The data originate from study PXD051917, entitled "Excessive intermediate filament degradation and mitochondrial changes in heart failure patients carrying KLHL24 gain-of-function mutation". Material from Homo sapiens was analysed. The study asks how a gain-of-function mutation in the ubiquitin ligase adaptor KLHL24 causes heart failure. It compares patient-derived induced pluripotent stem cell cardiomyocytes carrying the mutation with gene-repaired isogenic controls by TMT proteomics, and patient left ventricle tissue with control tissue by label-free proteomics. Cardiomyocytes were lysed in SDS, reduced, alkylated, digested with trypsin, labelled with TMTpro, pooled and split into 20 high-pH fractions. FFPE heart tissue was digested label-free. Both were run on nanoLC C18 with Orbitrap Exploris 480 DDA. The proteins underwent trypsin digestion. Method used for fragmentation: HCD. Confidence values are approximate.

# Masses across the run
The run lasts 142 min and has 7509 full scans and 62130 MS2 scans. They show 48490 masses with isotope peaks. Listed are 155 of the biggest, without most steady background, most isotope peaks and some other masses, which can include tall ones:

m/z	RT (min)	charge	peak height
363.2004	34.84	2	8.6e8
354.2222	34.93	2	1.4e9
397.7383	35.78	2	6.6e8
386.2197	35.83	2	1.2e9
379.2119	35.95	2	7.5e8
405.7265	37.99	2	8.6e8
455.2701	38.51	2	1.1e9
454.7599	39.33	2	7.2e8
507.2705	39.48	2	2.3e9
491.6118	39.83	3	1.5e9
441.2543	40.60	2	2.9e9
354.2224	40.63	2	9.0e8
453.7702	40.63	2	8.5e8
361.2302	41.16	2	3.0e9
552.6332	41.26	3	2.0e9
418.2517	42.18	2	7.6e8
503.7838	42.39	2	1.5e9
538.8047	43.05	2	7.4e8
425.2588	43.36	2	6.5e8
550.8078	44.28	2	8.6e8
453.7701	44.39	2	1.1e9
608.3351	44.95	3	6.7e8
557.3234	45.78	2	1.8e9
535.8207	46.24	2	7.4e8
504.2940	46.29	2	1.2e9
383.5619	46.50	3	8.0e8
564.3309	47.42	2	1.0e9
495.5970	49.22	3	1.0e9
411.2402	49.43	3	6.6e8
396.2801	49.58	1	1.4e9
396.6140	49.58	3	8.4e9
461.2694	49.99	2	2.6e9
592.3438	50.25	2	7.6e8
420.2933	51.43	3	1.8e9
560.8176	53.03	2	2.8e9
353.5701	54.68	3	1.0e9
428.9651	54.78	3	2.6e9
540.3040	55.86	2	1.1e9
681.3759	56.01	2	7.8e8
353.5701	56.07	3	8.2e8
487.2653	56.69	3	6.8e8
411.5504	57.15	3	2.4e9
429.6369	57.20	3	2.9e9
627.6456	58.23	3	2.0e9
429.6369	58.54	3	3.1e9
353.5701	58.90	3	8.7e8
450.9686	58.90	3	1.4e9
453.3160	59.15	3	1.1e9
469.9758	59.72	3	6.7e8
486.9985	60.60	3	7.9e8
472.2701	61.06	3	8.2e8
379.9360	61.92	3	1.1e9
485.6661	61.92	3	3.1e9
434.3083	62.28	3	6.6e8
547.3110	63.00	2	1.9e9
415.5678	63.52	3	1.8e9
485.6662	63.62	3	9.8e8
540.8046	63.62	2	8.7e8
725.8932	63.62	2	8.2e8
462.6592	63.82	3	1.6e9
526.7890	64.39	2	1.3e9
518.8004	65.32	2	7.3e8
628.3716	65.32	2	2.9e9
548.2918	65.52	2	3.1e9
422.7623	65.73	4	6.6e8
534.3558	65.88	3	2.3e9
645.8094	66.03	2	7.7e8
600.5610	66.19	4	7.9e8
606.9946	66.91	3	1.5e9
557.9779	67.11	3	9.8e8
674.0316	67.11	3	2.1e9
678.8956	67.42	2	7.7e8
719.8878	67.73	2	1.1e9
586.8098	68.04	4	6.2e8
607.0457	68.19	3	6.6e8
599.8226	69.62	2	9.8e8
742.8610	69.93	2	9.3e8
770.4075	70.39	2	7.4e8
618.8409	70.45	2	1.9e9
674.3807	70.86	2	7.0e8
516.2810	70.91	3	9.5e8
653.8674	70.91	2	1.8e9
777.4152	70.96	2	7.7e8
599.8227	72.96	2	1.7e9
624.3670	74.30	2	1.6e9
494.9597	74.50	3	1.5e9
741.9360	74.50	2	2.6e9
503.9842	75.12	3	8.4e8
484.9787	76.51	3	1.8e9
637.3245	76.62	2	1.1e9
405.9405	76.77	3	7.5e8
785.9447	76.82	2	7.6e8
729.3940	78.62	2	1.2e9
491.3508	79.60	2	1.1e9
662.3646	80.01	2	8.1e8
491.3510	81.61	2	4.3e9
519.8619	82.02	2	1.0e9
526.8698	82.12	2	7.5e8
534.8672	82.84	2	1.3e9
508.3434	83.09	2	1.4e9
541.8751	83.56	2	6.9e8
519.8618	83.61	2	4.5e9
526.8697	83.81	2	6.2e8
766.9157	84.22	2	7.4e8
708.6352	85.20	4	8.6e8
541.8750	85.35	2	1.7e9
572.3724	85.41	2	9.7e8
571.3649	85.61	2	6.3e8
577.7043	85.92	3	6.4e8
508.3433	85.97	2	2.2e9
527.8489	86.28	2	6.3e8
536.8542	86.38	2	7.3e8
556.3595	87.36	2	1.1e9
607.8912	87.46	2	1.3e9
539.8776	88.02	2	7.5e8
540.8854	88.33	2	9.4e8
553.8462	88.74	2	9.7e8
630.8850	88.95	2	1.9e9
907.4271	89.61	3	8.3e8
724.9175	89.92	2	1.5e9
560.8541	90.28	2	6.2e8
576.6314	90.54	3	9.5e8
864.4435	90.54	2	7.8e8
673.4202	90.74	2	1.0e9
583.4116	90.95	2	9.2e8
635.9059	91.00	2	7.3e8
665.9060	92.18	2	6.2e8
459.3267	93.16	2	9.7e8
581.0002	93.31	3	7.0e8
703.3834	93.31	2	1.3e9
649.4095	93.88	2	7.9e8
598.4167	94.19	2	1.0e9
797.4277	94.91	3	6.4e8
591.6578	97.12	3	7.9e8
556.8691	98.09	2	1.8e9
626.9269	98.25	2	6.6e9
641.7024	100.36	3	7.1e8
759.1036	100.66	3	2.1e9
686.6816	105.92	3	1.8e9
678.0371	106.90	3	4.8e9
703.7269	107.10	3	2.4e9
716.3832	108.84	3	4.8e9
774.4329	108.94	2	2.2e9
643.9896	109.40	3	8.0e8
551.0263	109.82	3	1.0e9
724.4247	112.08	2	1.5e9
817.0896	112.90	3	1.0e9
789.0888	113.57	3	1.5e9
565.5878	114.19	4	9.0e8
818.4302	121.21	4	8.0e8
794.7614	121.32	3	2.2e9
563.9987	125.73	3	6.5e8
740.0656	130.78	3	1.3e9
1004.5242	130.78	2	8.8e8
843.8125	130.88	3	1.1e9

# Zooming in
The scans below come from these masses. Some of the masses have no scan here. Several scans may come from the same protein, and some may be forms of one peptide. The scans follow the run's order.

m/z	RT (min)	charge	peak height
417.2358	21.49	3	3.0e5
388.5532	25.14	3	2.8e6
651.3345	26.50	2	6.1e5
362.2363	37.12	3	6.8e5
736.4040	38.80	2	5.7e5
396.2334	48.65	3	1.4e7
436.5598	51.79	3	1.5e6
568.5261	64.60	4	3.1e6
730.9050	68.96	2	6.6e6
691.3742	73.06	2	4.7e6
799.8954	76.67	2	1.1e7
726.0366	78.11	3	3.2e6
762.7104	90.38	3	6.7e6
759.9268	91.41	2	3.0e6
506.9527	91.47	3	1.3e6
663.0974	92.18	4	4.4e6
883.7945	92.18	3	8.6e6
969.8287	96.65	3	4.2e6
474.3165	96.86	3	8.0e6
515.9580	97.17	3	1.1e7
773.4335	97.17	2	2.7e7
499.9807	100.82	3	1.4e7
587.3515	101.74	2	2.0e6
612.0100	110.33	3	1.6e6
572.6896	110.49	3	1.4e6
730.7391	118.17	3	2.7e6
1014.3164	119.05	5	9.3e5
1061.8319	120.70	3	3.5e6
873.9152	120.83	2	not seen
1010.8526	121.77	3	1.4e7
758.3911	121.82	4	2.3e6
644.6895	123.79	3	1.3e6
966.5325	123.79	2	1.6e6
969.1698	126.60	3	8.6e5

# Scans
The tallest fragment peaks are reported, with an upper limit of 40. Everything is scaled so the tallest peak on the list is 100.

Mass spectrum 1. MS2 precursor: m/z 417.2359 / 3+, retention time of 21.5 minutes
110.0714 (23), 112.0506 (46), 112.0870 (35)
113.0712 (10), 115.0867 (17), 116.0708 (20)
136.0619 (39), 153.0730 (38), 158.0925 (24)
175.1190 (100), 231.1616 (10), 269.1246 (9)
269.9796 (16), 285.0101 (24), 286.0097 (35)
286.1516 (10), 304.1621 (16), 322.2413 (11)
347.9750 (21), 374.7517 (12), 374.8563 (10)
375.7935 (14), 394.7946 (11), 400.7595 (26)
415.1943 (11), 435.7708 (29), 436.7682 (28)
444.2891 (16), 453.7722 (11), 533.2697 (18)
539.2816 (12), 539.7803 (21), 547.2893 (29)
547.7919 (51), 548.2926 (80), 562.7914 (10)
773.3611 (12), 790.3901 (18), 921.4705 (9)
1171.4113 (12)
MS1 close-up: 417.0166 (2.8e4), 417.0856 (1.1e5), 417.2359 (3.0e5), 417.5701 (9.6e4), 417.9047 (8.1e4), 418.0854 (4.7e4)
Annotation: 175.1190 y1, 304.1621 y2, 533.2697 y4, 231.1616 b1^2, 158.0925 y1-17, 286.1516 y2-18, 415.1943 y3-17, 112.0870 imm(R-17)
Possible identities: {"[TMTpro]-RQQTQER": "98%"}

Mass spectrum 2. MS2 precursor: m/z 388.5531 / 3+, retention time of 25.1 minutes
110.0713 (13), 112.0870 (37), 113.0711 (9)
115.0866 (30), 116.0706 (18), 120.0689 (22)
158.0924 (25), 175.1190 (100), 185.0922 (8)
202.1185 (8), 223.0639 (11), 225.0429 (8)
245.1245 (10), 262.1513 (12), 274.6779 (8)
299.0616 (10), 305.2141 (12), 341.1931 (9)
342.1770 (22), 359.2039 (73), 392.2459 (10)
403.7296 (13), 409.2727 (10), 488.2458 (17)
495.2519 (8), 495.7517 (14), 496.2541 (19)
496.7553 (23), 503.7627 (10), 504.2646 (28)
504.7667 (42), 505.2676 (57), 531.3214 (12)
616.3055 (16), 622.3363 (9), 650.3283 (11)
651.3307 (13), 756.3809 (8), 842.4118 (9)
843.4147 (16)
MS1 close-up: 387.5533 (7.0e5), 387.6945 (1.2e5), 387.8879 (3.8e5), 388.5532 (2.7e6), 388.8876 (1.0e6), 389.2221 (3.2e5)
Annotation: 175.1190 y1, 262.1513 y2, 359.2039 y3, 488.2458 y4, 616.3055 y5, 392.2459 b1, 274.6779 b2^2, 158.0924 y1-17, 245.1245 y2-17, 341.1931 y3-18, 342.1770 y3-17, 531.3214 b2-17, 112.0870 imm(R-17), 305.2141 tag ion
Possible identities: {"[TMTpro]-SRQEPSR": "99%"}

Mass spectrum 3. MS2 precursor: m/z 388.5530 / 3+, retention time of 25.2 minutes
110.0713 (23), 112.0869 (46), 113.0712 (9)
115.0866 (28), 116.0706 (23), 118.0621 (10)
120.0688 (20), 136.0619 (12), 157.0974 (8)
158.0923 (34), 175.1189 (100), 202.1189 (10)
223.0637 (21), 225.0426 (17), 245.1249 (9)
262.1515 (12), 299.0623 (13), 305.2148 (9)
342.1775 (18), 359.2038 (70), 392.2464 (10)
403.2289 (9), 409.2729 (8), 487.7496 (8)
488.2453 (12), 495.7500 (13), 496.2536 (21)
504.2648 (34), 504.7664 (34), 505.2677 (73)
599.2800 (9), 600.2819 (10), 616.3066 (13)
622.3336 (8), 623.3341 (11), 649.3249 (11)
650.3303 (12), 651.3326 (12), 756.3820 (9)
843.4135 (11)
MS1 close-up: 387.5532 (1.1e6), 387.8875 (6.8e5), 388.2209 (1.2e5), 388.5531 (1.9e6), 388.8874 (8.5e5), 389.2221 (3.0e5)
The same precursor as scan 2 and at about the same time. Shared peaks include scan 2's b1, y1, y2, y3, y4 and y5.
Annotation: 175.1189 y1, 262.1515 y2, 359.2038 y3, 488.2453 y4, 616.3066 y5, 392.2464 b1, 403.2289 b4^2, 158.0923 y1-17, 245.1249 y2-17, 342.1775 y3-17, 599.2800 y5-17, 112.0869 imm(R-17), 305.2148 tag ion
Possible identities: {"[TMTpro]-SRQEPSR": "99%"}

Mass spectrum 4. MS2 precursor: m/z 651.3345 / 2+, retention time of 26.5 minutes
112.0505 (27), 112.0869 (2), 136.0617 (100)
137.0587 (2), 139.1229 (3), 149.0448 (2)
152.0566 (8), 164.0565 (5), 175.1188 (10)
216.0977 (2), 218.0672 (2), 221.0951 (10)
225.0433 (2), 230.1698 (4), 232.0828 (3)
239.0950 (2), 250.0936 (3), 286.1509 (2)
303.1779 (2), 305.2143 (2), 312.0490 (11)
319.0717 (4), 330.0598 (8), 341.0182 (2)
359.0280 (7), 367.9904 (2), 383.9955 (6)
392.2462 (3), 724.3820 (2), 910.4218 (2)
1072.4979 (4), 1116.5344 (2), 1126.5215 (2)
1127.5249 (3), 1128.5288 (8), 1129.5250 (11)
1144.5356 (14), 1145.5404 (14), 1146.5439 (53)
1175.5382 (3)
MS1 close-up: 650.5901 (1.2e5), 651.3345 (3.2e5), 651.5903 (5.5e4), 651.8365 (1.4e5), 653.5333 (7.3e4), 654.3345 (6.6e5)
Annotation: 175.1188 y1, 303.1779 y2, 910.4218 y9, 392.2462 b1, 724.3820 b5, 286.1509 y2-17, 112.0869 imm(R-17), 305.2143 tag ion
Possible identities: {"[TMTpro]-SASSSTSSQR": "90%"}

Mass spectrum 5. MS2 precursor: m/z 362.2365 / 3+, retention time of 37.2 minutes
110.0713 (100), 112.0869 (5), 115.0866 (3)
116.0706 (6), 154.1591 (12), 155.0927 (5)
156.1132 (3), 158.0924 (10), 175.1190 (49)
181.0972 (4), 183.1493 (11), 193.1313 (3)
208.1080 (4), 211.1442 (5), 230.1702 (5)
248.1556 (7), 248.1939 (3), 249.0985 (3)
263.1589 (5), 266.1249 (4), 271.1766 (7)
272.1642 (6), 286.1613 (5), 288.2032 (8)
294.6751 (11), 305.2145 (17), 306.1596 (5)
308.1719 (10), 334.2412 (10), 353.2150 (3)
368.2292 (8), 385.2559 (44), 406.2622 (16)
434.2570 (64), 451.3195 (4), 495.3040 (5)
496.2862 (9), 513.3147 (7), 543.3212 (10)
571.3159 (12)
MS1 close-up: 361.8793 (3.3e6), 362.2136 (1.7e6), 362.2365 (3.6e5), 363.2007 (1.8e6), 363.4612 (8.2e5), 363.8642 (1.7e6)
Annotation: -
Possible identities: no peptide assigned

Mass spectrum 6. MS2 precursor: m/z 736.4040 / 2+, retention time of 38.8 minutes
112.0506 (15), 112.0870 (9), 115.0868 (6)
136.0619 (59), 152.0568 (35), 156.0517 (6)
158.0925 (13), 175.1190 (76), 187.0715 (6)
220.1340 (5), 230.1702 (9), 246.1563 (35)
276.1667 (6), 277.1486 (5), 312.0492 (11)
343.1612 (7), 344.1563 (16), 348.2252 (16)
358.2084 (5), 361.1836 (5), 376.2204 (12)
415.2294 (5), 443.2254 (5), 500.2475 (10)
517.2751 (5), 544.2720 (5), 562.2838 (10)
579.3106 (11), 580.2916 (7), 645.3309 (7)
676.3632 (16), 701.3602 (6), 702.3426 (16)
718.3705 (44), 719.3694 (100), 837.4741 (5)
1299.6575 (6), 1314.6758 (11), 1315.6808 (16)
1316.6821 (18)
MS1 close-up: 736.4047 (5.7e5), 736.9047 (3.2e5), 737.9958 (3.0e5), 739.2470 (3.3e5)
Annotation: 837.4741 y4, 112.0870 imm(R-17)
Possible identities: {"[TMTpro]-SQDDRDK[TMTpro]": "60%", "[TMTpro]-M[Oxidation]AGPGVPGAPAAR": "5%", "other": "35%"}
More than one peptide fits the precursor and some of the fragments.

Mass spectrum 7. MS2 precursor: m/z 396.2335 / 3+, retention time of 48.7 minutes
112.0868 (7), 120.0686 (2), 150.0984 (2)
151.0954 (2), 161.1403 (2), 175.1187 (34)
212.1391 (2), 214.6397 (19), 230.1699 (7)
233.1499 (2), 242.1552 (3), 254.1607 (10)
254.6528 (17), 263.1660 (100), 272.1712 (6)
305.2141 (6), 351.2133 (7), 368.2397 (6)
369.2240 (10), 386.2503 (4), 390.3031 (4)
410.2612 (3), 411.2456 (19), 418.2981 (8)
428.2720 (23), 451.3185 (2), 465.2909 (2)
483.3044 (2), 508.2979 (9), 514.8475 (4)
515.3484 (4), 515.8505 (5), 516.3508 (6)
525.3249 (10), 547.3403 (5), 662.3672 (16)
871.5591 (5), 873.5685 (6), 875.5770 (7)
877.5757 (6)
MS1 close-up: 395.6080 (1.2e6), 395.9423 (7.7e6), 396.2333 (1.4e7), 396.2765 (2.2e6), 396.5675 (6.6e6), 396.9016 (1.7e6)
Annotation: 175.1187 y1, 428.2720 y3, 214.6397 y3^2, 525.3249 y4, 263.1660 y4^2, 418.2981 b1, 547.3403 b2, 662.3672 b3, 410.2612 y3-18, 411.2456 y3-17, 508.2979 y4-17, 254.6528 y4-17^2, 390.3031 a1, 254.1607 int. PR, 351.2133 int. PPR, 112.0868 imm(R-17), 305.2141 tag ion
Possible identities: {"[TMTpro]-IEDPPRR": "98%"}

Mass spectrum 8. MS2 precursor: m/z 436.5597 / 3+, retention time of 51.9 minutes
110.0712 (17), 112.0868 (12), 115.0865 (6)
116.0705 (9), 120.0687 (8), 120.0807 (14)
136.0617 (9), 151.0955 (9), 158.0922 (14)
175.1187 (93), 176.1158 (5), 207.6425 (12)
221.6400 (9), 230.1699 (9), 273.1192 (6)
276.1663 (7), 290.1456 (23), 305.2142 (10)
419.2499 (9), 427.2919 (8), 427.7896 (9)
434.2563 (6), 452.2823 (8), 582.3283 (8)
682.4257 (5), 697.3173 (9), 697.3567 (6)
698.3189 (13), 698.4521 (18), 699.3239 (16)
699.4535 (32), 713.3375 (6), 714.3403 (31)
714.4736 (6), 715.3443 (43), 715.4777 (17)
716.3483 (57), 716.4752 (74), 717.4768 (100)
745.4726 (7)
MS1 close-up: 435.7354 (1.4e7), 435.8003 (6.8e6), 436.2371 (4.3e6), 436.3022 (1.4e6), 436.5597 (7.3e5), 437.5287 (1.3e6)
Annotation: 175.1187 y1, 221.6400 b1^2, 158.0922 y1-17, 110.0712 imm(H), 112.0868 imm(R-17), 120.0807 imm(F), 305.2142 tag ion
Possible identities: {"[TMTpro]-HDFQDSVR": "90%"}

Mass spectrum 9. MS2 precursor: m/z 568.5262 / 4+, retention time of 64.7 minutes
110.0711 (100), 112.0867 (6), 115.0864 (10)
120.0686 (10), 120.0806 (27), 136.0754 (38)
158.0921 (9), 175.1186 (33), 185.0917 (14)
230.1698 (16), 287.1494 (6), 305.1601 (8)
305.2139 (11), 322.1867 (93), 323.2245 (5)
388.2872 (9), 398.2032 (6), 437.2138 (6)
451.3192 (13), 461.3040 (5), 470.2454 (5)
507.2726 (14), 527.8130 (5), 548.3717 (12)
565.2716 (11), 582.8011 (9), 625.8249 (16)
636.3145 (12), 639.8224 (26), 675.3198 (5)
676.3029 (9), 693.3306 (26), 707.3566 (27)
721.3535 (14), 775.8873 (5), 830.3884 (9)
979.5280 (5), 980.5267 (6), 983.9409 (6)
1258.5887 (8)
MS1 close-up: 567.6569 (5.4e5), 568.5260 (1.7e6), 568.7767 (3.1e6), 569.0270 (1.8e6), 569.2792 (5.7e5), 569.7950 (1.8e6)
Annotation: 175.1186 y1, 322.1867 y2, 437.2138 y3, 565.2716 y4, 693.3306 y5, 830.3884 y6, 507.2726 b2, 636.3145 b3, 470.2454 b5^2, 582.8011 b7^2, 639.8224 b8^2, 721.3535 b9^2, 158.0921 y1-17, 305.1601 y2-17, 675.3198 y5-18, 676.3029 y5-17, 110.0711 imm(H), 112.0867 imm(R-17), 120.0806 imm(F), 136.0754 imm(Y), 305.2139 tag ion
Possible identities: {"[TMTpro]-SDEFRPQNYHQQDFR": "99%"}

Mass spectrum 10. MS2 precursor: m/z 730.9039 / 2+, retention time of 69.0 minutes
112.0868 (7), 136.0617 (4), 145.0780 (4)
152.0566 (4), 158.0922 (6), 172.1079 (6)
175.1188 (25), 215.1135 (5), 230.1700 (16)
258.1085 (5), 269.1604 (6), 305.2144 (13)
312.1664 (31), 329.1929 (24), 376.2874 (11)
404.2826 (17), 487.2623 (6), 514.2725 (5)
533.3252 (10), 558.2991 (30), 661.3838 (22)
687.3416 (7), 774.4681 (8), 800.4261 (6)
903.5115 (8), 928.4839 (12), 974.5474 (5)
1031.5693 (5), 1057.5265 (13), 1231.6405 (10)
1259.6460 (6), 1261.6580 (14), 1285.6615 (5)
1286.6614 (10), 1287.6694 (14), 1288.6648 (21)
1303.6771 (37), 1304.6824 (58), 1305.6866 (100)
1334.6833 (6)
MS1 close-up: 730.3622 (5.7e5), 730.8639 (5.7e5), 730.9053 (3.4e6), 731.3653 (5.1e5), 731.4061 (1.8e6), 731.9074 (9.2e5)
Annotation: 175.1188 y1, 329.1929 y3, 487.2623 y5, 558.2991 y6, 687.3416 y7, 800.4261 y8, 928.4839 y9, 1057.5265 y10, 404.2826 b1, 533.3252 b2, 661.3838 b3, 774.4681 b4, 903.5115 b5, 974.5474 b6, 1031.5693 b7, 158.0922 y1-17, 215.1135 y2-17, 312.1664 y3-17, 376.2874 a1, 258.1085 int. EQ, 112.0868 imm(R-17), 305.2144 tag ion
Possible identities: {"[TMTpro]-VEQIEAGTPGR": "99%"}

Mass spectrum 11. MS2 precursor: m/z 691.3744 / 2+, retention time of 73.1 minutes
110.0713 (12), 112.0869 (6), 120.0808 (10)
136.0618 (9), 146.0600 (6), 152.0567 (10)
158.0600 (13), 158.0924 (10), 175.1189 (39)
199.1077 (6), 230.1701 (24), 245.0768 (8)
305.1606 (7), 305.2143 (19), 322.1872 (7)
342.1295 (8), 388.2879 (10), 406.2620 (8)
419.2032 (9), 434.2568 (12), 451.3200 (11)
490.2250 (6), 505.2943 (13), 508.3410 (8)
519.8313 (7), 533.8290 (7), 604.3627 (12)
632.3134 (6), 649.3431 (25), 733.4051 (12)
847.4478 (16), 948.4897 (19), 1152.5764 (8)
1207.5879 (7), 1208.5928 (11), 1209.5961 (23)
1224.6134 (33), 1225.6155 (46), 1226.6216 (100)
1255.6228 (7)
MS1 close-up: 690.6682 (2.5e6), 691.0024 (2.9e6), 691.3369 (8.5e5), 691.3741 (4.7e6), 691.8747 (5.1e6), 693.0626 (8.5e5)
Annotation: 175.1189 y1, 322.1872 y2, 649.3431 y5, 948.4897 y8, 434.2568 b1, 505.2943 b2, 604.3627 b3, 733.4051 b4, 847.4478 b5, 158.0924 y1-17, 305.1606 y2-17, 419.2032 y3-17, 632.3134 y5-17, 406.2620 a1, 112.0869 imm(R-17), 120.0808 imm(F), 305.2143 tag ion
Possible identities: {"[TMTpro]-EAVENVNFR": "99%"}

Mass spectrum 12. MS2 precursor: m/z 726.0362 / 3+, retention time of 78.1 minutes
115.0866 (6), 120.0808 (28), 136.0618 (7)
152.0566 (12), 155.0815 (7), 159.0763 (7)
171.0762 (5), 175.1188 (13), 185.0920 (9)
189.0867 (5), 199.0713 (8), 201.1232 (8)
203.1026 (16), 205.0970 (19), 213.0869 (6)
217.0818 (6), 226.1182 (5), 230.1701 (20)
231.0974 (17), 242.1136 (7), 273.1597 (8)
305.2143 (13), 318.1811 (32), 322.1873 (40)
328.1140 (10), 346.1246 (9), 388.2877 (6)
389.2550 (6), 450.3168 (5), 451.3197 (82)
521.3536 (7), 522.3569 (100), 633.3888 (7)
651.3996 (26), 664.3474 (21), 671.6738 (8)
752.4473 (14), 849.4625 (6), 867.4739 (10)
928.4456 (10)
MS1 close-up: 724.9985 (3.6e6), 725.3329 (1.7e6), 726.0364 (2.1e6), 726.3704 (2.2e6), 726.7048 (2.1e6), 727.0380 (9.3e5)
Annotation: 451.3197 y1, 522.3569 y2, 651.3996 y3, 752.4473 y4, 867.4739 y5, 205.0970 b2, 318.1811 b3, 633.3888 y3-18, 849.4625 y5-18, 159.0763 int. SA, 171.0762 int. TS-18, 185.0920 int. TT-18, 189.0867 int. TS, 199.0713 int. DT-18, 201.1232 int. VT, 203.1026 int. TT, 213.0869 int. TE-18, 217.0818 int. DT, 231.0974 int. TE, 328.1140 int. TED-18, 346.1246 int. TED, 120.0808 imm(F), 305.2143 tag ion
Possible identities: {"FGIVTSSAGTGTTEDTEAK[TMTpro]": "90%"}

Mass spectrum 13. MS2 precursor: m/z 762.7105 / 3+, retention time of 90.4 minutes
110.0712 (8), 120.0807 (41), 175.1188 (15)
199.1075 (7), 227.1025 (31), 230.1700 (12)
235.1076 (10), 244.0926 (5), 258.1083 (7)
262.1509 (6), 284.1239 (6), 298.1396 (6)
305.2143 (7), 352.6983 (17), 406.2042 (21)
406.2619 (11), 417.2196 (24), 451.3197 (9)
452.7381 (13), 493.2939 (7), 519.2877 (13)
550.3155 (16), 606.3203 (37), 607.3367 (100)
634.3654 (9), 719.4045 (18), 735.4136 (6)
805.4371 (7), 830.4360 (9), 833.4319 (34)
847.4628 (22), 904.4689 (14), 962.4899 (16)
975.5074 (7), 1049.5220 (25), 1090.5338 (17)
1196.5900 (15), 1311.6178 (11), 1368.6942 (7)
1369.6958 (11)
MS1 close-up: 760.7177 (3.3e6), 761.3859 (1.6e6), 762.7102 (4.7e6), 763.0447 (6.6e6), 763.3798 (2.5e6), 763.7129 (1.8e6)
Annotation: 175.1188 y1, 262.1509 y2, 406.2042 y4, 519.2877 y5, 606.3203 y6, 719.4045 y7, 847.4628 y8, 962.4899 y9, 1049.5220 y10, 1196.5900 y11, 1311.6178 y12, 406.2619 b1, 493.2939 b2, 550.3155 b3, 607.3367 b4, 833.4319 b6, 904.4689 b7, 975.5074 b8, 1090.5338 b9, 830.4360 y8-17, 805.4371 a6, 199.1075 int. PE-28, 227.1025 int. PE, 235.1076 int. FS, 244.0926 int. DQ, 258.1083 int. AAD, 284.1239 int. GPE, 298.1396 int. PEA, 120.0807 imm(F), 305.2143 tag ion
Possible identities: {"[TMTpro]-TSGGPEAADFSDQLSLGSSR": "99%"}

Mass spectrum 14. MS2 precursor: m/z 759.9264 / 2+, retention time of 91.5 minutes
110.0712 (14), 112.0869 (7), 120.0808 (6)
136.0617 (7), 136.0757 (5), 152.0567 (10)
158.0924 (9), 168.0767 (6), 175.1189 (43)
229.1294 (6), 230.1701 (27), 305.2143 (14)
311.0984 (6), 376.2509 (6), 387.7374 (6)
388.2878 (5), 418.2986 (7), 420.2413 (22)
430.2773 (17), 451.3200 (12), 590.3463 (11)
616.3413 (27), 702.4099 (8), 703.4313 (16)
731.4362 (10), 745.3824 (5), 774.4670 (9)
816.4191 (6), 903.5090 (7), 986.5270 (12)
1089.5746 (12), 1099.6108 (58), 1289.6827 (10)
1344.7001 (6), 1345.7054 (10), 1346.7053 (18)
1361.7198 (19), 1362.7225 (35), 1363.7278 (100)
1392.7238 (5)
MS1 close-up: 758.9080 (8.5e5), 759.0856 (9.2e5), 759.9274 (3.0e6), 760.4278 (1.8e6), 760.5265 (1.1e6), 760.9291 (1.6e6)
Annotation: 175.1189 y1, 430.2773 y4, 616.3413 y6, 745.3824 y7, 816.4191 y8, 986.5270 y10, 1099.6108 y11, 420.2413 b1, 590.3463 b3, 703.4313 b4, 774.4670 b5, 903.5090 b6, 1089.5746 b8, 158.0924 y1-17, 229.1294 y2-17, 112.0869 imm(R-17), 305.2143 tag ion
Possible identities: {"[TMTpro]-DLGLAEGELAAR": "99%"}

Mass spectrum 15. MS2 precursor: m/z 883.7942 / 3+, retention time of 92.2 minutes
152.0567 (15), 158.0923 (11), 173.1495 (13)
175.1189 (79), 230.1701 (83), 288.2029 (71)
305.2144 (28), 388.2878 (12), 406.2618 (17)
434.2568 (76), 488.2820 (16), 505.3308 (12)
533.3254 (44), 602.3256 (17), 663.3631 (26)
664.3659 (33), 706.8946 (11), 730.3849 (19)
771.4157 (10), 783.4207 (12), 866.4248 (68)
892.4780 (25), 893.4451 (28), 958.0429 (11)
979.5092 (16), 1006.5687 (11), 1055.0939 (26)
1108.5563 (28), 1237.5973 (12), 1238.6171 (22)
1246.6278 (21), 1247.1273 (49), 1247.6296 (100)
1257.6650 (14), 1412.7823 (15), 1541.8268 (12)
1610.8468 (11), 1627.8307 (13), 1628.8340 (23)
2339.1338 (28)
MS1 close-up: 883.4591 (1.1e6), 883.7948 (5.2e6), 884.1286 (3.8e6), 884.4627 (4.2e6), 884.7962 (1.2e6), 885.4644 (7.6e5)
Annotation: 175.1189 y1, 288.2029 y2, 488.2820 y4, 602.3256 y5, 730.3849 y6, 893.4451 y7, 1412.7823 y9, 706.8946 y9^2, 1541.8268 y10, 771.4157 y10^2, 892.4780 y12^2, 434.2568 b1, 533.3254 b2, 664.3659 b3, 866.4248 b5, 979.5092 b6, 1108.5563 b7, 1237.5973 b8, 158.0923 y1-17, 406.2618 a1, 505.3308 a2, 305.2144 tag ion
Possible identities: {"[TMTpro]-EVMSDLEESK[TMTpro]YQNAELR": "99%"}

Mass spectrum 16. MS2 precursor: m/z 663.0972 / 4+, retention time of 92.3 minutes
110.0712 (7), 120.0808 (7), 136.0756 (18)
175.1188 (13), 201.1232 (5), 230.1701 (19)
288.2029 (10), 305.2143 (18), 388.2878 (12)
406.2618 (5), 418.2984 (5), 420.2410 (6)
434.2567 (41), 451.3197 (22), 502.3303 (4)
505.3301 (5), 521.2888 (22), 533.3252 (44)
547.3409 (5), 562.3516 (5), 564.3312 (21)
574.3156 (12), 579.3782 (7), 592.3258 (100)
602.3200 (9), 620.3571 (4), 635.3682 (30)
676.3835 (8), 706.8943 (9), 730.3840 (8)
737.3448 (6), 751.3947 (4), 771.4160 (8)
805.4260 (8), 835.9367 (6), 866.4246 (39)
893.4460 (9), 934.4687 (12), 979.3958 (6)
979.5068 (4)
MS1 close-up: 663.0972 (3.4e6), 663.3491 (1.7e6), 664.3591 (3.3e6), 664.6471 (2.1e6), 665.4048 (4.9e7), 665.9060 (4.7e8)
Same neutral mass as scan 15, in a different charge state and at about the same time. The peaks in common include that scan's b6, y1, y2, y5, y6, y7, y9^2 and y10^2.
Annotation: 175.1188 y1, 288.2029 y2, 602.3200 y5, 730.3840 y6, 893.4460 y7, 706.8943 y9^2, 771.4160 y10^2, 835.9367 y11^2, 434.2567 b1, 533.3252 b2, 751.3947 b4, 866.4246 b5, 979.5068 b6, 406.2618 a1, 505.3301 a2, 136.0756 imm(Y), 305.2143 tag ion
Possible identities: {"[TMTpro]-EVMSDLEESK[TMTpro]YQNAELR": "99%"}

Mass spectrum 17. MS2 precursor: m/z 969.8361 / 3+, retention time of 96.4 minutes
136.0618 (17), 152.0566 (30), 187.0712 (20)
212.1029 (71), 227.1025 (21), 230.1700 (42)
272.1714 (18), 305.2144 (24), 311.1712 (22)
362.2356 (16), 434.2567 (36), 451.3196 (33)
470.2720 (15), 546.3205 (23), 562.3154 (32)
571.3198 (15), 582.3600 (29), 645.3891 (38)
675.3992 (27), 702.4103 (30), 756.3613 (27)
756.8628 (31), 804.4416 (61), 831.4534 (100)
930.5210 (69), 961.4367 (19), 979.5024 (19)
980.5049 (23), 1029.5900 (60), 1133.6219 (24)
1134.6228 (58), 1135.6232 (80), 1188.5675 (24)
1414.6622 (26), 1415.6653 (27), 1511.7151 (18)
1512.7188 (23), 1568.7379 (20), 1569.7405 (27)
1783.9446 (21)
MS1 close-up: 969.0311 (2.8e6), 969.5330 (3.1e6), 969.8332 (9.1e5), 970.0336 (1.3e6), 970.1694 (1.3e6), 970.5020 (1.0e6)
Annotation: 272.1714 y2, 470.2720 y4, 571.3198 y5, 961.4367 y8, 1188.5675 y11, 1414.6622 y13, 1511.7151 y14, 756.3613 y14^2, 1568.7379 y15, 362.2356 b1, 546.3205 b3, 645.3891 b4, 702.4103 b5, 831.4534 b6, 930.5210 b7, 1029.5900 b8, 311.1712 int. VPN, 305.2144 tag ion, 756.8628 y14^2+i, 1415.6653 y13+i, 1512.7188 y14+i, 1569.7405 y15+i
Possible identities: {"[TMTpro]-GPSVGEVVPNVGPPEGAVTC[Carbamidomethyl]ETPTPR": "99%"}

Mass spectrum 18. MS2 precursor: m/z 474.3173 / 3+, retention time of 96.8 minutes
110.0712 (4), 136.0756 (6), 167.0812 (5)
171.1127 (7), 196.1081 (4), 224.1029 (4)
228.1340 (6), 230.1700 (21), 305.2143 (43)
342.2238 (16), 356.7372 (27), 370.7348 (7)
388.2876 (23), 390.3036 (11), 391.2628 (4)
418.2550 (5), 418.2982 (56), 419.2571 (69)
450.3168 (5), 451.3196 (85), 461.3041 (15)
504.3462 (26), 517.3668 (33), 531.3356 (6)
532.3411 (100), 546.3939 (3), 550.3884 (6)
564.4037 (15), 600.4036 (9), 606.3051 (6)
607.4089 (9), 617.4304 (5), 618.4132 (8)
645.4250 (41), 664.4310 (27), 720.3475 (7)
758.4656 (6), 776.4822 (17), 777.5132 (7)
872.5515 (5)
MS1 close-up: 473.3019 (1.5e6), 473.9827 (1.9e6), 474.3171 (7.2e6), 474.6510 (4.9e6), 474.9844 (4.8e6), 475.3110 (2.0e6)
Annotation: 451.3196 y1, 550.3884 y2, 600.4036 b3, 758.4656 b5, 305.2143 tag ion
Possible identities: {"[TMTpro]-VPVGTLVK[TMTpro]": "90%"}

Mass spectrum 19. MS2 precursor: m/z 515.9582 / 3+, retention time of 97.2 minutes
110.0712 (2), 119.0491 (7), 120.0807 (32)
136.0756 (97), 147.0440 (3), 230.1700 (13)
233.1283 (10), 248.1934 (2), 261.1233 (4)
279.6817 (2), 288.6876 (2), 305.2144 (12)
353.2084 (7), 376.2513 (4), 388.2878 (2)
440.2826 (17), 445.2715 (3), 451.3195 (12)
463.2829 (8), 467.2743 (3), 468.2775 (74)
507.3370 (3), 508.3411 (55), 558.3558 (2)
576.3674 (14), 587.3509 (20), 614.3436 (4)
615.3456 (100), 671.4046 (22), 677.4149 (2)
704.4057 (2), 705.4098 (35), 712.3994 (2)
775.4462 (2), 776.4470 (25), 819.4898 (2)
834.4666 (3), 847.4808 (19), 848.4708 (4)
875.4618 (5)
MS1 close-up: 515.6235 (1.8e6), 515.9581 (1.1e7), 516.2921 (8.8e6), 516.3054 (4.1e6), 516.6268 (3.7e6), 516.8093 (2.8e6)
Annotation: 451.3195 y1, 508.3411 y2, 671.4046 y3, 834.4666 y4, 468.2775 b1, 615.3456 b2, 712.3994 b3, 875.4618 b4, 440.2826 a1, 587.3509 a2, 233.1283 int. PY-28, 261.1233 int. PY, 120.0807 imm(F), 136.0756 imm(Y), 305.2144 tag ion
Possible identities: {"[TMTpro]-YFPYYGK[TMTpro]": "99%"}

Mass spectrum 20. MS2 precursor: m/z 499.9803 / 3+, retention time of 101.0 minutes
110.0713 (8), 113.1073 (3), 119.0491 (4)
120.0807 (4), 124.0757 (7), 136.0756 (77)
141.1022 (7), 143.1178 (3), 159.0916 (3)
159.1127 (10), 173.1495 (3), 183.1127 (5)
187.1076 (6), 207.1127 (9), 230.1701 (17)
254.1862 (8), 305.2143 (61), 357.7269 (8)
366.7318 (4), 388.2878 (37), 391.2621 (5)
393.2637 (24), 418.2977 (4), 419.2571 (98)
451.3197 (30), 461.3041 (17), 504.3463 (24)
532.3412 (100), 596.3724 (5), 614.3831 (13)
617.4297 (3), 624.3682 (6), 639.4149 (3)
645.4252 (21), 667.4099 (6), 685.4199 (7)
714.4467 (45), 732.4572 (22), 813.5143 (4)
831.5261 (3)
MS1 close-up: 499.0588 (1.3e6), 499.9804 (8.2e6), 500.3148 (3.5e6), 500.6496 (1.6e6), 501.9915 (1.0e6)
Annotation: -
Possible identities: unknown

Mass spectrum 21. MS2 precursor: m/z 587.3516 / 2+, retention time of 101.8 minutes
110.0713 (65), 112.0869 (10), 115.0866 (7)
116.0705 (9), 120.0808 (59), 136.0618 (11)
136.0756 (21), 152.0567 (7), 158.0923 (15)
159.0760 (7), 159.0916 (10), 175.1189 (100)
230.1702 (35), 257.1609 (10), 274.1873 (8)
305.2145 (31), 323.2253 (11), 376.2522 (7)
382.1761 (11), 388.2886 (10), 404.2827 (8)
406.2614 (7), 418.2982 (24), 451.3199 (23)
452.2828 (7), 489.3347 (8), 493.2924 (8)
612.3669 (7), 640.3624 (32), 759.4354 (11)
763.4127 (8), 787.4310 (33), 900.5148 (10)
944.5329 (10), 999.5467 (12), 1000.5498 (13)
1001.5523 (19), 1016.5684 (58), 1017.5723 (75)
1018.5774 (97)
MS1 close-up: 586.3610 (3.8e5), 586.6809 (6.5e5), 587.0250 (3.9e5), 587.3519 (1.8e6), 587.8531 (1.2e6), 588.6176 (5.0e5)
Annotation: 175.1189 y1, 274.1873 y2, 406.2614 b1, 493.2924 b2, 640.3624 b3, 787.4310 b4, 900.5148 b5, 158.0923 y1-17, 257.1609 y2-17, 612.3669 a3, 759.4354 a4, 382.1761 int. SFF, 112.0869 imm(R-17), 120.0808 imm(F), 305.2145 tag ion
Possible identities: {"[TMTpro]-TSFFLVR": "99%"}

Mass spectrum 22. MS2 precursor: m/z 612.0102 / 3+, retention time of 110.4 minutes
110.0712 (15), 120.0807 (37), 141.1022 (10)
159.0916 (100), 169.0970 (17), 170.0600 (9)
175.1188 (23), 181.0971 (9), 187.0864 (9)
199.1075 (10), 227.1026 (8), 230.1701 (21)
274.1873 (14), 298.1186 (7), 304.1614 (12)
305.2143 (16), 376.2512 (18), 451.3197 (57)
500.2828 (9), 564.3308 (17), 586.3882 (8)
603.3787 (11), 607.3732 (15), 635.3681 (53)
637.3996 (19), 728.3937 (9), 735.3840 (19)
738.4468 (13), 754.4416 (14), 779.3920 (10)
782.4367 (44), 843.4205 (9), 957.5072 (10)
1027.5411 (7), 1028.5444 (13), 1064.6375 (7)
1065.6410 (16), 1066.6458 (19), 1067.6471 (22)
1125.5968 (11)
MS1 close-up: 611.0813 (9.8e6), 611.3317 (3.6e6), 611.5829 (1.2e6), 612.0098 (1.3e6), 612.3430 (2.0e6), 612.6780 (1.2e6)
Annotation: 451.3197 y1, 637.3996 y2, 738.4468 y3, 564.3308 b3, 635.3681 b4, 782.4367 b5, 607.3732 a4, 754.4416 a5, 120.0807 imm(F), 159.0916 imm(W), 305.2143 tag ion
Possible identities: {"[TMTpro]-TTGAFWQTWK[TMTpro]": "99%"}

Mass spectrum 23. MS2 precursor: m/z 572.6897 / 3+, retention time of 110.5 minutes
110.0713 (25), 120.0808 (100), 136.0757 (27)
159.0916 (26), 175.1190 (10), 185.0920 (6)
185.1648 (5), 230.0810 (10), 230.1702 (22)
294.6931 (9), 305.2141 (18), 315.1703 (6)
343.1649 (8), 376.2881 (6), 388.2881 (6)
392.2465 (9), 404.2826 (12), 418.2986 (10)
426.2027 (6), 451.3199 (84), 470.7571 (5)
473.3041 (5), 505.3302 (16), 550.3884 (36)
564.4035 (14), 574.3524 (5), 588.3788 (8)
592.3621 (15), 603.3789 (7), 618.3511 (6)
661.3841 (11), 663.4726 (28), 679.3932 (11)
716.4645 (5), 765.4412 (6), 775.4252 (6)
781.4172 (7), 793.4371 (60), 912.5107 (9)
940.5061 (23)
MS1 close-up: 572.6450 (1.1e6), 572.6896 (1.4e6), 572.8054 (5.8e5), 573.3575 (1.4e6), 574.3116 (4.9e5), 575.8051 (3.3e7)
Annotation: 451.3199 y1, 550.3884 y2, 663.4726 y3, 392.2465 b1, 505.3302 b2, 592.3621 b3, 679.3932 b4, 793.4371 b5, 940.5061 b6, 574.3524 b3-18, 661.3841 b4-18, 775.4252 b5-18, 765.4412 a5, 912.5107 a6, 120.0808 imm(F), 305.2141 tag ion
Possible identities: {"[TMTpro]-SLSSNFILVK[TMTpro]": "99%"}

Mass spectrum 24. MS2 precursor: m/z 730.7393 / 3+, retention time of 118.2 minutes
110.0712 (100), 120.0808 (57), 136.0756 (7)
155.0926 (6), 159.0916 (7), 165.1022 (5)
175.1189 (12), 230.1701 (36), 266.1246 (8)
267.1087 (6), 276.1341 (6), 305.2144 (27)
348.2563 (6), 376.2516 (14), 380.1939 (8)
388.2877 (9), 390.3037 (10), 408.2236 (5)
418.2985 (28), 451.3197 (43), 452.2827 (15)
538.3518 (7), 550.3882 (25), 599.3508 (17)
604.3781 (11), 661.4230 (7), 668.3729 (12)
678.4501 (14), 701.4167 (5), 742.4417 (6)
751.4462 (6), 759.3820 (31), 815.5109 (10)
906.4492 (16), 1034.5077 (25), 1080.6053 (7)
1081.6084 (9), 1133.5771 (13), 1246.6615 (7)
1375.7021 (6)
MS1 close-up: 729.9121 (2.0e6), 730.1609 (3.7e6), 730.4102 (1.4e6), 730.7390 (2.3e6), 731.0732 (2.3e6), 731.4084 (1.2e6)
Annotation: 451.3197 y1, 550.3882 y2, 678.4501 y3, 815.5109 y4, 452.2827 b1, 599.3508 b2, 759.3820 b3, 906.4492 b4, 1034.5077 b5, 1133.5771 b6, 1246.6615 b7, 1375.7021 b8, 661.4230 y3-17, 266.1246 int. HQ, 267.1087 int. EH, 276.1341 int. FQ, 380.1939 int. LEH, 110.0712 imm(H), 120.0808 imm(F), 305.2144 tag ion
Possible identities: {"[TMTpro]-FFC[Carbamidomethyl]FQVLEHQVK[TMTpro]": "99%"}

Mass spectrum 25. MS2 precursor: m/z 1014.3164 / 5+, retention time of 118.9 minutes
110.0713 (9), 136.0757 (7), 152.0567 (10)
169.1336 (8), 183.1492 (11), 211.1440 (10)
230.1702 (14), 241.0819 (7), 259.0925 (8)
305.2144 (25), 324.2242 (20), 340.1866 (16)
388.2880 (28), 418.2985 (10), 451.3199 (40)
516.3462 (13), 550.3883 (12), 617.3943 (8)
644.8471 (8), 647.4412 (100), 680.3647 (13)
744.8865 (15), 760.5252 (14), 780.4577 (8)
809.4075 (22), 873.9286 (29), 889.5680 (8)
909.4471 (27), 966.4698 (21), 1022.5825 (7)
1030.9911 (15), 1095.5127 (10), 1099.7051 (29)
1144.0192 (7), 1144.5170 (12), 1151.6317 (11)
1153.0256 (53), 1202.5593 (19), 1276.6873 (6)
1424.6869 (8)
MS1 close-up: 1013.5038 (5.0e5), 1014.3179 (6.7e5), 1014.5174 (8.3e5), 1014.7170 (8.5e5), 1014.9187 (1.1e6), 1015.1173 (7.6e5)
Annotation: 451.3199 y1, 550.3883 y2, 647.4412 y3, 324.2242 y3^2, 760.5252 y4, 889.5680 y5, 1099.7051 y7, 418.2985 b1, 617.3943 b3, 780.4577 b4, 1022.5825 b6, 1151.6317 b7, 644.8471 b8^2, 680.3647 b9^2, 744.8865 b10^2, 809.4075 b11^2, 873.9286 b12^2, 909.4471 b13^2, 966.4698 b14^2, 1030.9911 b15^2, 1095.5127 b16^2, 1153.0256 b17^2, 1202.5593 b18^2, 1144.0192 b17-18^2, 1144.5170 b17-17^2, 183.1492 int. PI-28, 211.1440 int. PI, 241.0819 int. EE-18, 259.0925 int. EE, 340.1866 int. PIE, 110.0713 imm(H), 136.0757 imm(Y), 305.2144 tag ion
Possible identities: {"[TMTpro]-LQAYLEEHAEEEANEEDVLGDETEEEETK[TMTpro]PIELPVK[TMTpro]": "99%"}

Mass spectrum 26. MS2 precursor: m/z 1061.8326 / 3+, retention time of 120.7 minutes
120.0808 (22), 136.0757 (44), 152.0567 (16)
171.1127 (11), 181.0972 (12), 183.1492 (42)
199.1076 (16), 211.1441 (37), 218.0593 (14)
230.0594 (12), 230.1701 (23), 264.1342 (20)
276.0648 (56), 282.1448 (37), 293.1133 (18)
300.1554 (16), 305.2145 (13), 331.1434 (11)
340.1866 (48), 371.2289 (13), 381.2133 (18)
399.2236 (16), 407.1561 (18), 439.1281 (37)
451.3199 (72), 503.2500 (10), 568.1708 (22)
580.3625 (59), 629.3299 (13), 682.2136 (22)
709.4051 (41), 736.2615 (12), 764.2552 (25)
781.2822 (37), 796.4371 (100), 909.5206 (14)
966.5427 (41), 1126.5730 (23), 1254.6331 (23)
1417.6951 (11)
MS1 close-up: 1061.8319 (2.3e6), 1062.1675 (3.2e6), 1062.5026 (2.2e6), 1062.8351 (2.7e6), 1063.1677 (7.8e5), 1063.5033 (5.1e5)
Annotation: 451.3199 y1, 580.3625 y2, 709.4051 y3, 796.4371 y4, 909.5206 y5, 966.5427 y6, 1126.5730 y7, 1254.6331 y9, 1417.6951 y10, 276.0648 b2, 439.1281 b3, 568.1708 b4, 682.2136 b5, 781.2822 b6, 764.2552 b6-17, 171.1127 int. GL, 181.0972 int. PT-18, 183.1492 int. PL-28, 199.1076 int. PT, 211.1441 int. PL, 218.0593 int. C[Carbamidomethyl]G, 282.1448 int. PTT-18, 293.1133 int. YE, 300.1554 int. PTT, 331.1434 int. C[Carbamidomethyl]GL, 340.1866 int. PLE, 399.2236 int. VPTT, 407.1561 int. YEN, 503.2500 int. PLEY, 120.0808 imm(F), 136.0757 imm(Y), 305.2145 tag ion
Possible identities: {"C[Carbamidomethyl]DYENVPTTVFTPLEYGAC[Carbamidomethyl]GLSEEK[TMTpro]": "99%"}

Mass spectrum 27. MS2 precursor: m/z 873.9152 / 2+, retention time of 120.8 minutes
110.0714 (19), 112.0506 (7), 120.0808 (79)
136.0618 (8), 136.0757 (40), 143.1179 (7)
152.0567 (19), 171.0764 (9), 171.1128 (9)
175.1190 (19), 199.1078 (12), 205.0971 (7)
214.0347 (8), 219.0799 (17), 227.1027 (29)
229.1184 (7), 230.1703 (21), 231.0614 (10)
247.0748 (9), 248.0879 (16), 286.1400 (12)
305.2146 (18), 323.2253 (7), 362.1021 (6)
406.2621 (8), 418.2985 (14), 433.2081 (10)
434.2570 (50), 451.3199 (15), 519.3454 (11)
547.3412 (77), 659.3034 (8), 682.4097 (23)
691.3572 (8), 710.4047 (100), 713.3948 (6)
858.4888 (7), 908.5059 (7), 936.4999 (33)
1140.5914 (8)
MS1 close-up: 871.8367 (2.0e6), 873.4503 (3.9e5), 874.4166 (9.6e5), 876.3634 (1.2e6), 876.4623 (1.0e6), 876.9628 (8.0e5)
Annotation: 248.0879 y2, 434.2570 b1, 547.3412 b2, 710.4047 b3, 936.4999 b5, 1140.5914 b7, 231.0614 y2-17, 362.1021 y3-17, 406.2621 a1, 519.3454 a2, 682.4097 a3, 908.5059 a5, 143.1179 int. GL-28, 171.1128 int. GL, 199.1078 int. PE-28, 205.0971 int. FG, 219.0799 int. DM-28, 227.1027 int. PE, 229.1184 int. LD, 247.0748 int. DM, 286.1400 int. GLD, 433.2081 int. FGLD, 659.3034 int. PEFGLD, 120.0808 imm(F), 136.0757 imm(Y), 305.2146 tag ion
Possible identities: {"[TMTpro]-ELYPEFGLDMND": "99%"}

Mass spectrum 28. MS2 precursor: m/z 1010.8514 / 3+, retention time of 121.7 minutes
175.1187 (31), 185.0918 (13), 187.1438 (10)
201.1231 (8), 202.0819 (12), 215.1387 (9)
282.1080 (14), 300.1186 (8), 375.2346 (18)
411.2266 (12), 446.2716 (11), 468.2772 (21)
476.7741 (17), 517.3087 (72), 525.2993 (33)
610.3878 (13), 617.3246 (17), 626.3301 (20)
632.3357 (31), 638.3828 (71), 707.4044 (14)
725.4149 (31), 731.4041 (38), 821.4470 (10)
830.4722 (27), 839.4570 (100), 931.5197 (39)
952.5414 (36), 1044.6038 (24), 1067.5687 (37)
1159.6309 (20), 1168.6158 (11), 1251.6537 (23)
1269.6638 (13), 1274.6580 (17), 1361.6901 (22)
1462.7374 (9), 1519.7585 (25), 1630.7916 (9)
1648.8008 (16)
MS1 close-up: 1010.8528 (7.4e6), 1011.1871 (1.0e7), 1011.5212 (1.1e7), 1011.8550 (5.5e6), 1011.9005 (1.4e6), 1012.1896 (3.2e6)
Annotation: 175.1187 y1, 375.2346 y3, 446.2716 y4, 517.3087 y5, 632.3357 y6, 731.4041 y7, 830.4722 y8, 931.5197 y9, 1044.6038 y10, 1159.6309 y11, 1274.6580 y12, 1361.6901 y13, 1462.7374 y14, 1519.7585 y15, 1648.8008 y16, 468.2772 b1, 525.2993 b2, 638.3828 b3, 725.4149 b4, 839.4570 b5, 952.5414 b6, 1067.5687 b7, 1168.6158 b8, 1269.6638 b9, 1630.7916 y16-18, 707.4044 b4-18, 821.4470 b5-18, 1251.6537 b9-18, 610.3878 a3, 187.1438 int. TI-28, 201.1231 int. IS, 202.0819 int. SN, 215.1387 int. TI
Possible identities: {"[TMTpro]-YGISNIDTTIEGTSDDLTVVDAASLR": "99%"}

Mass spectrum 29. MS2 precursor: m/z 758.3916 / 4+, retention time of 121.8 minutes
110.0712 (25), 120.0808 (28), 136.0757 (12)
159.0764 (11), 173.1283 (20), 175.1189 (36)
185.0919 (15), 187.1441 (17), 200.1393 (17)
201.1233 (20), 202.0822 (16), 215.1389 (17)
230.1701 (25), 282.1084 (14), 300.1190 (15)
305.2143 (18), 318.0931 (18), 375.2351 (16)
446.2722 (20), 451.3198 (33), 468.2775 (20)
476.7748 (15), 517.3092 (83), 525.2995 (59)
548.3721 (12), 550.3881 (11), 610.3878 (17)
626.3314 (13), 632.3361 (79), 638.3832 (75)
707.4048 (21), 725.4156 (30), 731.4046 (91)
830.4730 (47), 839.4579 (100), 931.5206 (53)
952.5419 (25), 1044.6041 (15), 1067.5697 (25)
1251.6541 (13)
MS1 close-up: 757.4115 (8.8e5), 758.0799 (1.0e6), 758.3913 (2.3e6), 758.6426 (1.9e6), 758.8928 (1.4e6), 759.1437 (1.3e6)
The same neutral mass as scan 28, at another charge and at about the same time. Shared peaks include scan 28's y3, y4, y5, y6, y7, y8, y9 and y10.
Annotation: 175.1189 y1, 375.2351 y3, 446.2722 y4, 517.3092 y5, 632.3361 y6, 731.4046 y7, 830.4730 y8, 931.5206 y9, 1044.6041 y10, 468.2775 b1, 525.2995 b2, 638.3832 b3, 725.4156 b4, 839.4579 b5, 952.5419 b6, 1067.5697 b7, 707.4048 b4-18, 1251.6541 b9-18, 610.3878 a3, 159.0764 int. GT, 173.1283 int. IS-28, 187.1441 int. TI-28, 201.1233 int. IS, 202.0822 int. SN, 215.1389 int. TI, 318.0931 int. SDD, 136.0757 imm(Y), 305.2143 tag ion
Possible identities: {"[TMTpro]-YGISNIDTTIEGTSDDLTVVDAASLR": "99%"}

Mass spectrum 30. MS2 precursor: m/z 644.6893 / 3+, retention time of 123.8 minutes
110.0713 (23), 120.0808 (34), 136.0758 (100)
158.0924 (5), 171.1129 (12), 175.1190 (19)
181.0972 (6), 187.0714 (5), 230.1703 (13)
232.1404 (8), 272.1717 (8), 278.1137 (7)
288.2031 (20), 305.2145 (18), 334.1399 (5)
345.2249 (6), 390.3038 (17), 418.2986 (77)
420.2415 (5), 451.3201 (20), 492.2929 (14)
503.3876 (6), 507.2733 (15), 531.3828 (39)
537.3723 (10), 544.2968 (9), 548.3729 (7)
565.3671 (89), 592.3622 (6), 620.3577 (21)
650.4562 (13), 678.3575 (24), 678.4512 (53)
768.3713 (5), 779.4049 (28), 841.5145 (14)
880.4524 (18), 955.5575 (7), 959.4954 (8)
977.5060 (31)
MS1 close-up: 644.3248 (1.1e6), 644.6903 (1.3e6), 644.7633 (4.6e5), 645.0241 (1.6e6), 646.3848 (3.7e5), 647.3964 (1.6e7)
Annotation: 175.1190 y1, 232.1404 y2, 345.2249 y3, 492.2929 y4, 678.3575 y6, 779.4049 y7, 880.4524 y8, 977.5060 y9, 418.2986 b1, 565.3671 b2, 678.4512 b3, 841.5145 b4, 955.5575 b5, 158.0924 y1-17, 959.4954 y9-18, 390.3038 a1, 537.3723 a2, 650.4562 a3, 171.1129 int. LG, 187.0714 int. GE, 278.1137 int. YN, 334.1399 int. GEF, 120.0808 imm(F), 136.0758 imm(Y), 305.2145 tag ion
Possible identities: {"[TMTpro]-LFIYNPTTGEFLGR": "99%"}

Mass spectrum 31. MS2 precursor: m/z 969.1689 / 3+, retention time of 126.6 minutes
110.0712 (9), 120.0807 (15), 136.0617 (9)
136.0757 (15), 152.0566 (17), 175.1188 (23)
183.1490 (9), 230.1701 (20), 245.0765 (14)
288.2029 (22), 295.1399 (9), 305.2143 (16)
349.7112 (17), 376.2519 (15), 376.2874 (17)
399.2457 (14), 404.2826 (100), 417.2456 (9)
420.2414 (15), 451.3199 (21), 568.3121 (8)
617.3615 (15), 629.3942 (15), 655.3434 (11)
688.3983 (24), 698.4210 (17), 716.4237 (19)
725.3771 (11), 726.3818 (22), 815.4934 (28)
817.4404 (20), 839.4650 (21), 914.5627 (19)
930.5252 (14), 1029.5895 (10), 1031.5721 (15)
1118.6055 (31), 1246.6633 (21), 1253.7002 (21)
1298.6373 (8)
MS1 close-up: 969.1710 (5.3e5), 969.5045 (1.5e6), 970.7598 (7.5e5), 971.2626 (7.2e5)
Annotation: 175.1188 y1, 288.2029 y2, 417.2456 y3, 617.3615 y5, 688.3983 y6, 817.4404 y7, 930.5252 y8, 1031.5721 y9, 1118.6055 y10, 1246.6633 y11, 404.2826 b1, 629.3942 b3, 716.4237 b4, 815.4934 b5, 914.5627 b6, 1029.5895 b7, 698.4210 b4-18, 376.2874 a1, 245.0765 int. DE, 305.2143 tag ion
Possible identities: {"[TMTpro]-VPQSVVDEEDSGLQSTLEASLELR": "99%"}

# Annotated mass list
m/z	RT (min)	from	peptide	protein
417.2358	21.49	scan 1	[TMTpro]-RQQTQER	RPAP1
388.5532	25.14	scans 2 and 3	[TMTpro]-SRQEPSR	CHD2
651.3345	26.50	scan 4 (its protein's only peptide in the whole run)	[TMTpro]-SASSSTSSQR	OSBPL6 (rests on one peptide)
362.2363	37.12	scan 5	unknown	-
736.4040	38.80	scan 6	[TMTpro]-SQDDRDK[TMTpro] (uncertain)	ATP1B3, if the peptide is right
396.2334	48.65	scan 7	[TMTpro]-IEDPPRR	ACTR2
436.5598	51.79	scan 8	[TMTpro]-HDFQDSVR	ITGA1
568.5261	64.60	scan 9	[TMTpro]-SDEFRPQNYHQQDFR	CHD2
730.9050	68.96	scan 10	[TMTpro]-VEQIEAGTPGR	TXNRD1
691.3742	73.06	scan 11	[TMTpro]-EAVENVNFR	RSC1A1
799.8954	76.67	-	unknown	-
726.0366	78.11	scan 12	FGIVTSSAGTGTTEDTEAK[TMTpro]	SARNP
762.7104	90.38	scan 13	[TMTpro]-TSGGPEAADFSDQLSLGSSR	RPAP1
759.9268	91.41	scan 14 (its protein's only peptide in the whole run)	[TMTpro]-DLGLAEGELAAR	PCDHB9 (or a close relative) (rests on one peptide)
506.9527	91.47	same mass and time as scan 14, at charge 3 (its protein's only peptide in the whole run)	[TMTpro]-DLGLAEGELAAR	PCDHB9 (or a close relative) (rests on one peptide)
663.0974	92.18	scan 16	[TMTpro]-EVMSDLEESK[TMTpro]YQNAELR	AMPD2
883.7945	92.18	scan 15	[TMTpro]-EVMSDLEESK[TMTpro]YQNAELR	AMPD2
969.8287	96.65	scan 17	[TMTpro]-GPSVGEVVPNVGPPEGAVTC[Carbamidomethyl]ETPTPR	RPAP1
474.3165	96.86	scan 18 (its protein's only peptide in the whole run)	[TMTpro]-VPVGTLVK[TMTpro]	MTG2 (rests on one peptide)
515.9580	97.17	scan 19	[TMTpro]-YFPYYGK[TMTpro]	ATP1B3 (or a close relative)
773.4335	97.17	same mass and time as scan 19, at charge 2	[TMTpro]-YFPYYGK[TMTpro]	ATP1B3 (or a close relative)
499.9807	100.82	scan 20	unknown	-
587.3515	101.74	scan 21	[TMTpro]-TSFFLVR	DDX54
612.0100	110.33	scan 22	[TMTpro]-TTGAFWQTWK[TMTpro]	XAB2
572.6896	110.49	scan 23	[TMTpro]-SLSSNFILVK[TMTpro]	RSC1A1
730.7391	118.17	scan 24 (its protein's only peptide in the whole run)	[TMTpro]-FFC[Carbamidomethyl]FQVLEHQVK[TMTpro]	XPOT (rests on one peptide)
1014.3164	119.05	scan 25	[TMTpro]-LQAYLEEHAEEEANEEDVLGDETEEEETK[TMTpro]PIELPVK[TMTpro]	SARNP
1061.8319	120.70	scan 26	C[Carbamidomethyl]DYENVPTTVFTPLEYGAC[Carbamidomethyl]GLSEEK[TMTpro]	TXNRD1
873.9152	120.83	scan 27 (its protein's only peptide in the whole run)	[TMTpro]-ELYPEFGLDMND	SWI5 (rests on one peptide)
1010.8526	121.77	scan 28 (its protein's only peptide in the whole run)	[TMTpro]-YGISNIDTTIEGTSDDLTVVDAASLR	MFF (rests on one peptide)
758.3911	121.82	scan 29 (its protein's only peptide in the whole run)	[TMTpro]-YGISNIDTTIEGTSDDLTVVDAASLR	MFF (rests on one peptide)
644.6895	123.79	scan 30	[TMTpro]-LFIYNPTTGEFLGR	ATP1B3
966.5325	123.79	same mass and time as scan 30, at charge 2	[TMTpro]-LFIYNPTTGEFLGR	ATP1B3
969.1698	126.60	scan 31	[TMTpro]-VPQSVVDEEDSGLQSTLEASLELR	DDX54

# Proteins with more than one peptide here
- Scans 1, 13 and 17: 3 peptides of RNA polymerase II-associated protein 1 (RPAP1, Q9BWH6). These scans cover residues 166-191, 348-354 and 1016-1035 of its 1393 residues.
- Scans 2, 3 and 9: 2 peptides of Chromodomain-helicase-DNA-binding protein 2 (CHD2, O14647). These scans cover residues 115-121 and 1728-1742 of its 1828 residues.
- Scans 10 and 26: 2 peptides of Thioredoxin reductase 1, cytoplasmic (TXNRD1, Q16881). These scans cover residues 406-416 and 515-539 of its 649 residues.
- Scans 11 and 23: 2 peptides of Regulatory solute carrier protein family 1 member 1 (RSC1A1, Q92681). These scans cover residues 439-447 and 513-522 of its 617 residues.
- Scans 12 and 25: 2 peptides of SAP domain-containing ribonucleoprotein (SARNP, P82979). These scans cover residues 38-73 and 181-199 of its 210 residues.
- Scans 19 and 30: 2 peptides of Sodium/potassium-transporting ATPase subunit beta-3 (ATP1B3, P54709). These scans cover residues 18-31 and 214-220 of its 279 residues. 1 of the peptides could also come from a close relative. Scan 6 may belong here too.
- Scans 21 and 31: 2 peptides of ATP-dependent RNA helicase DDX54 (DDX54, Q8TDD1). These scans cover residues 313-319 and 483-506 of its 881 residues.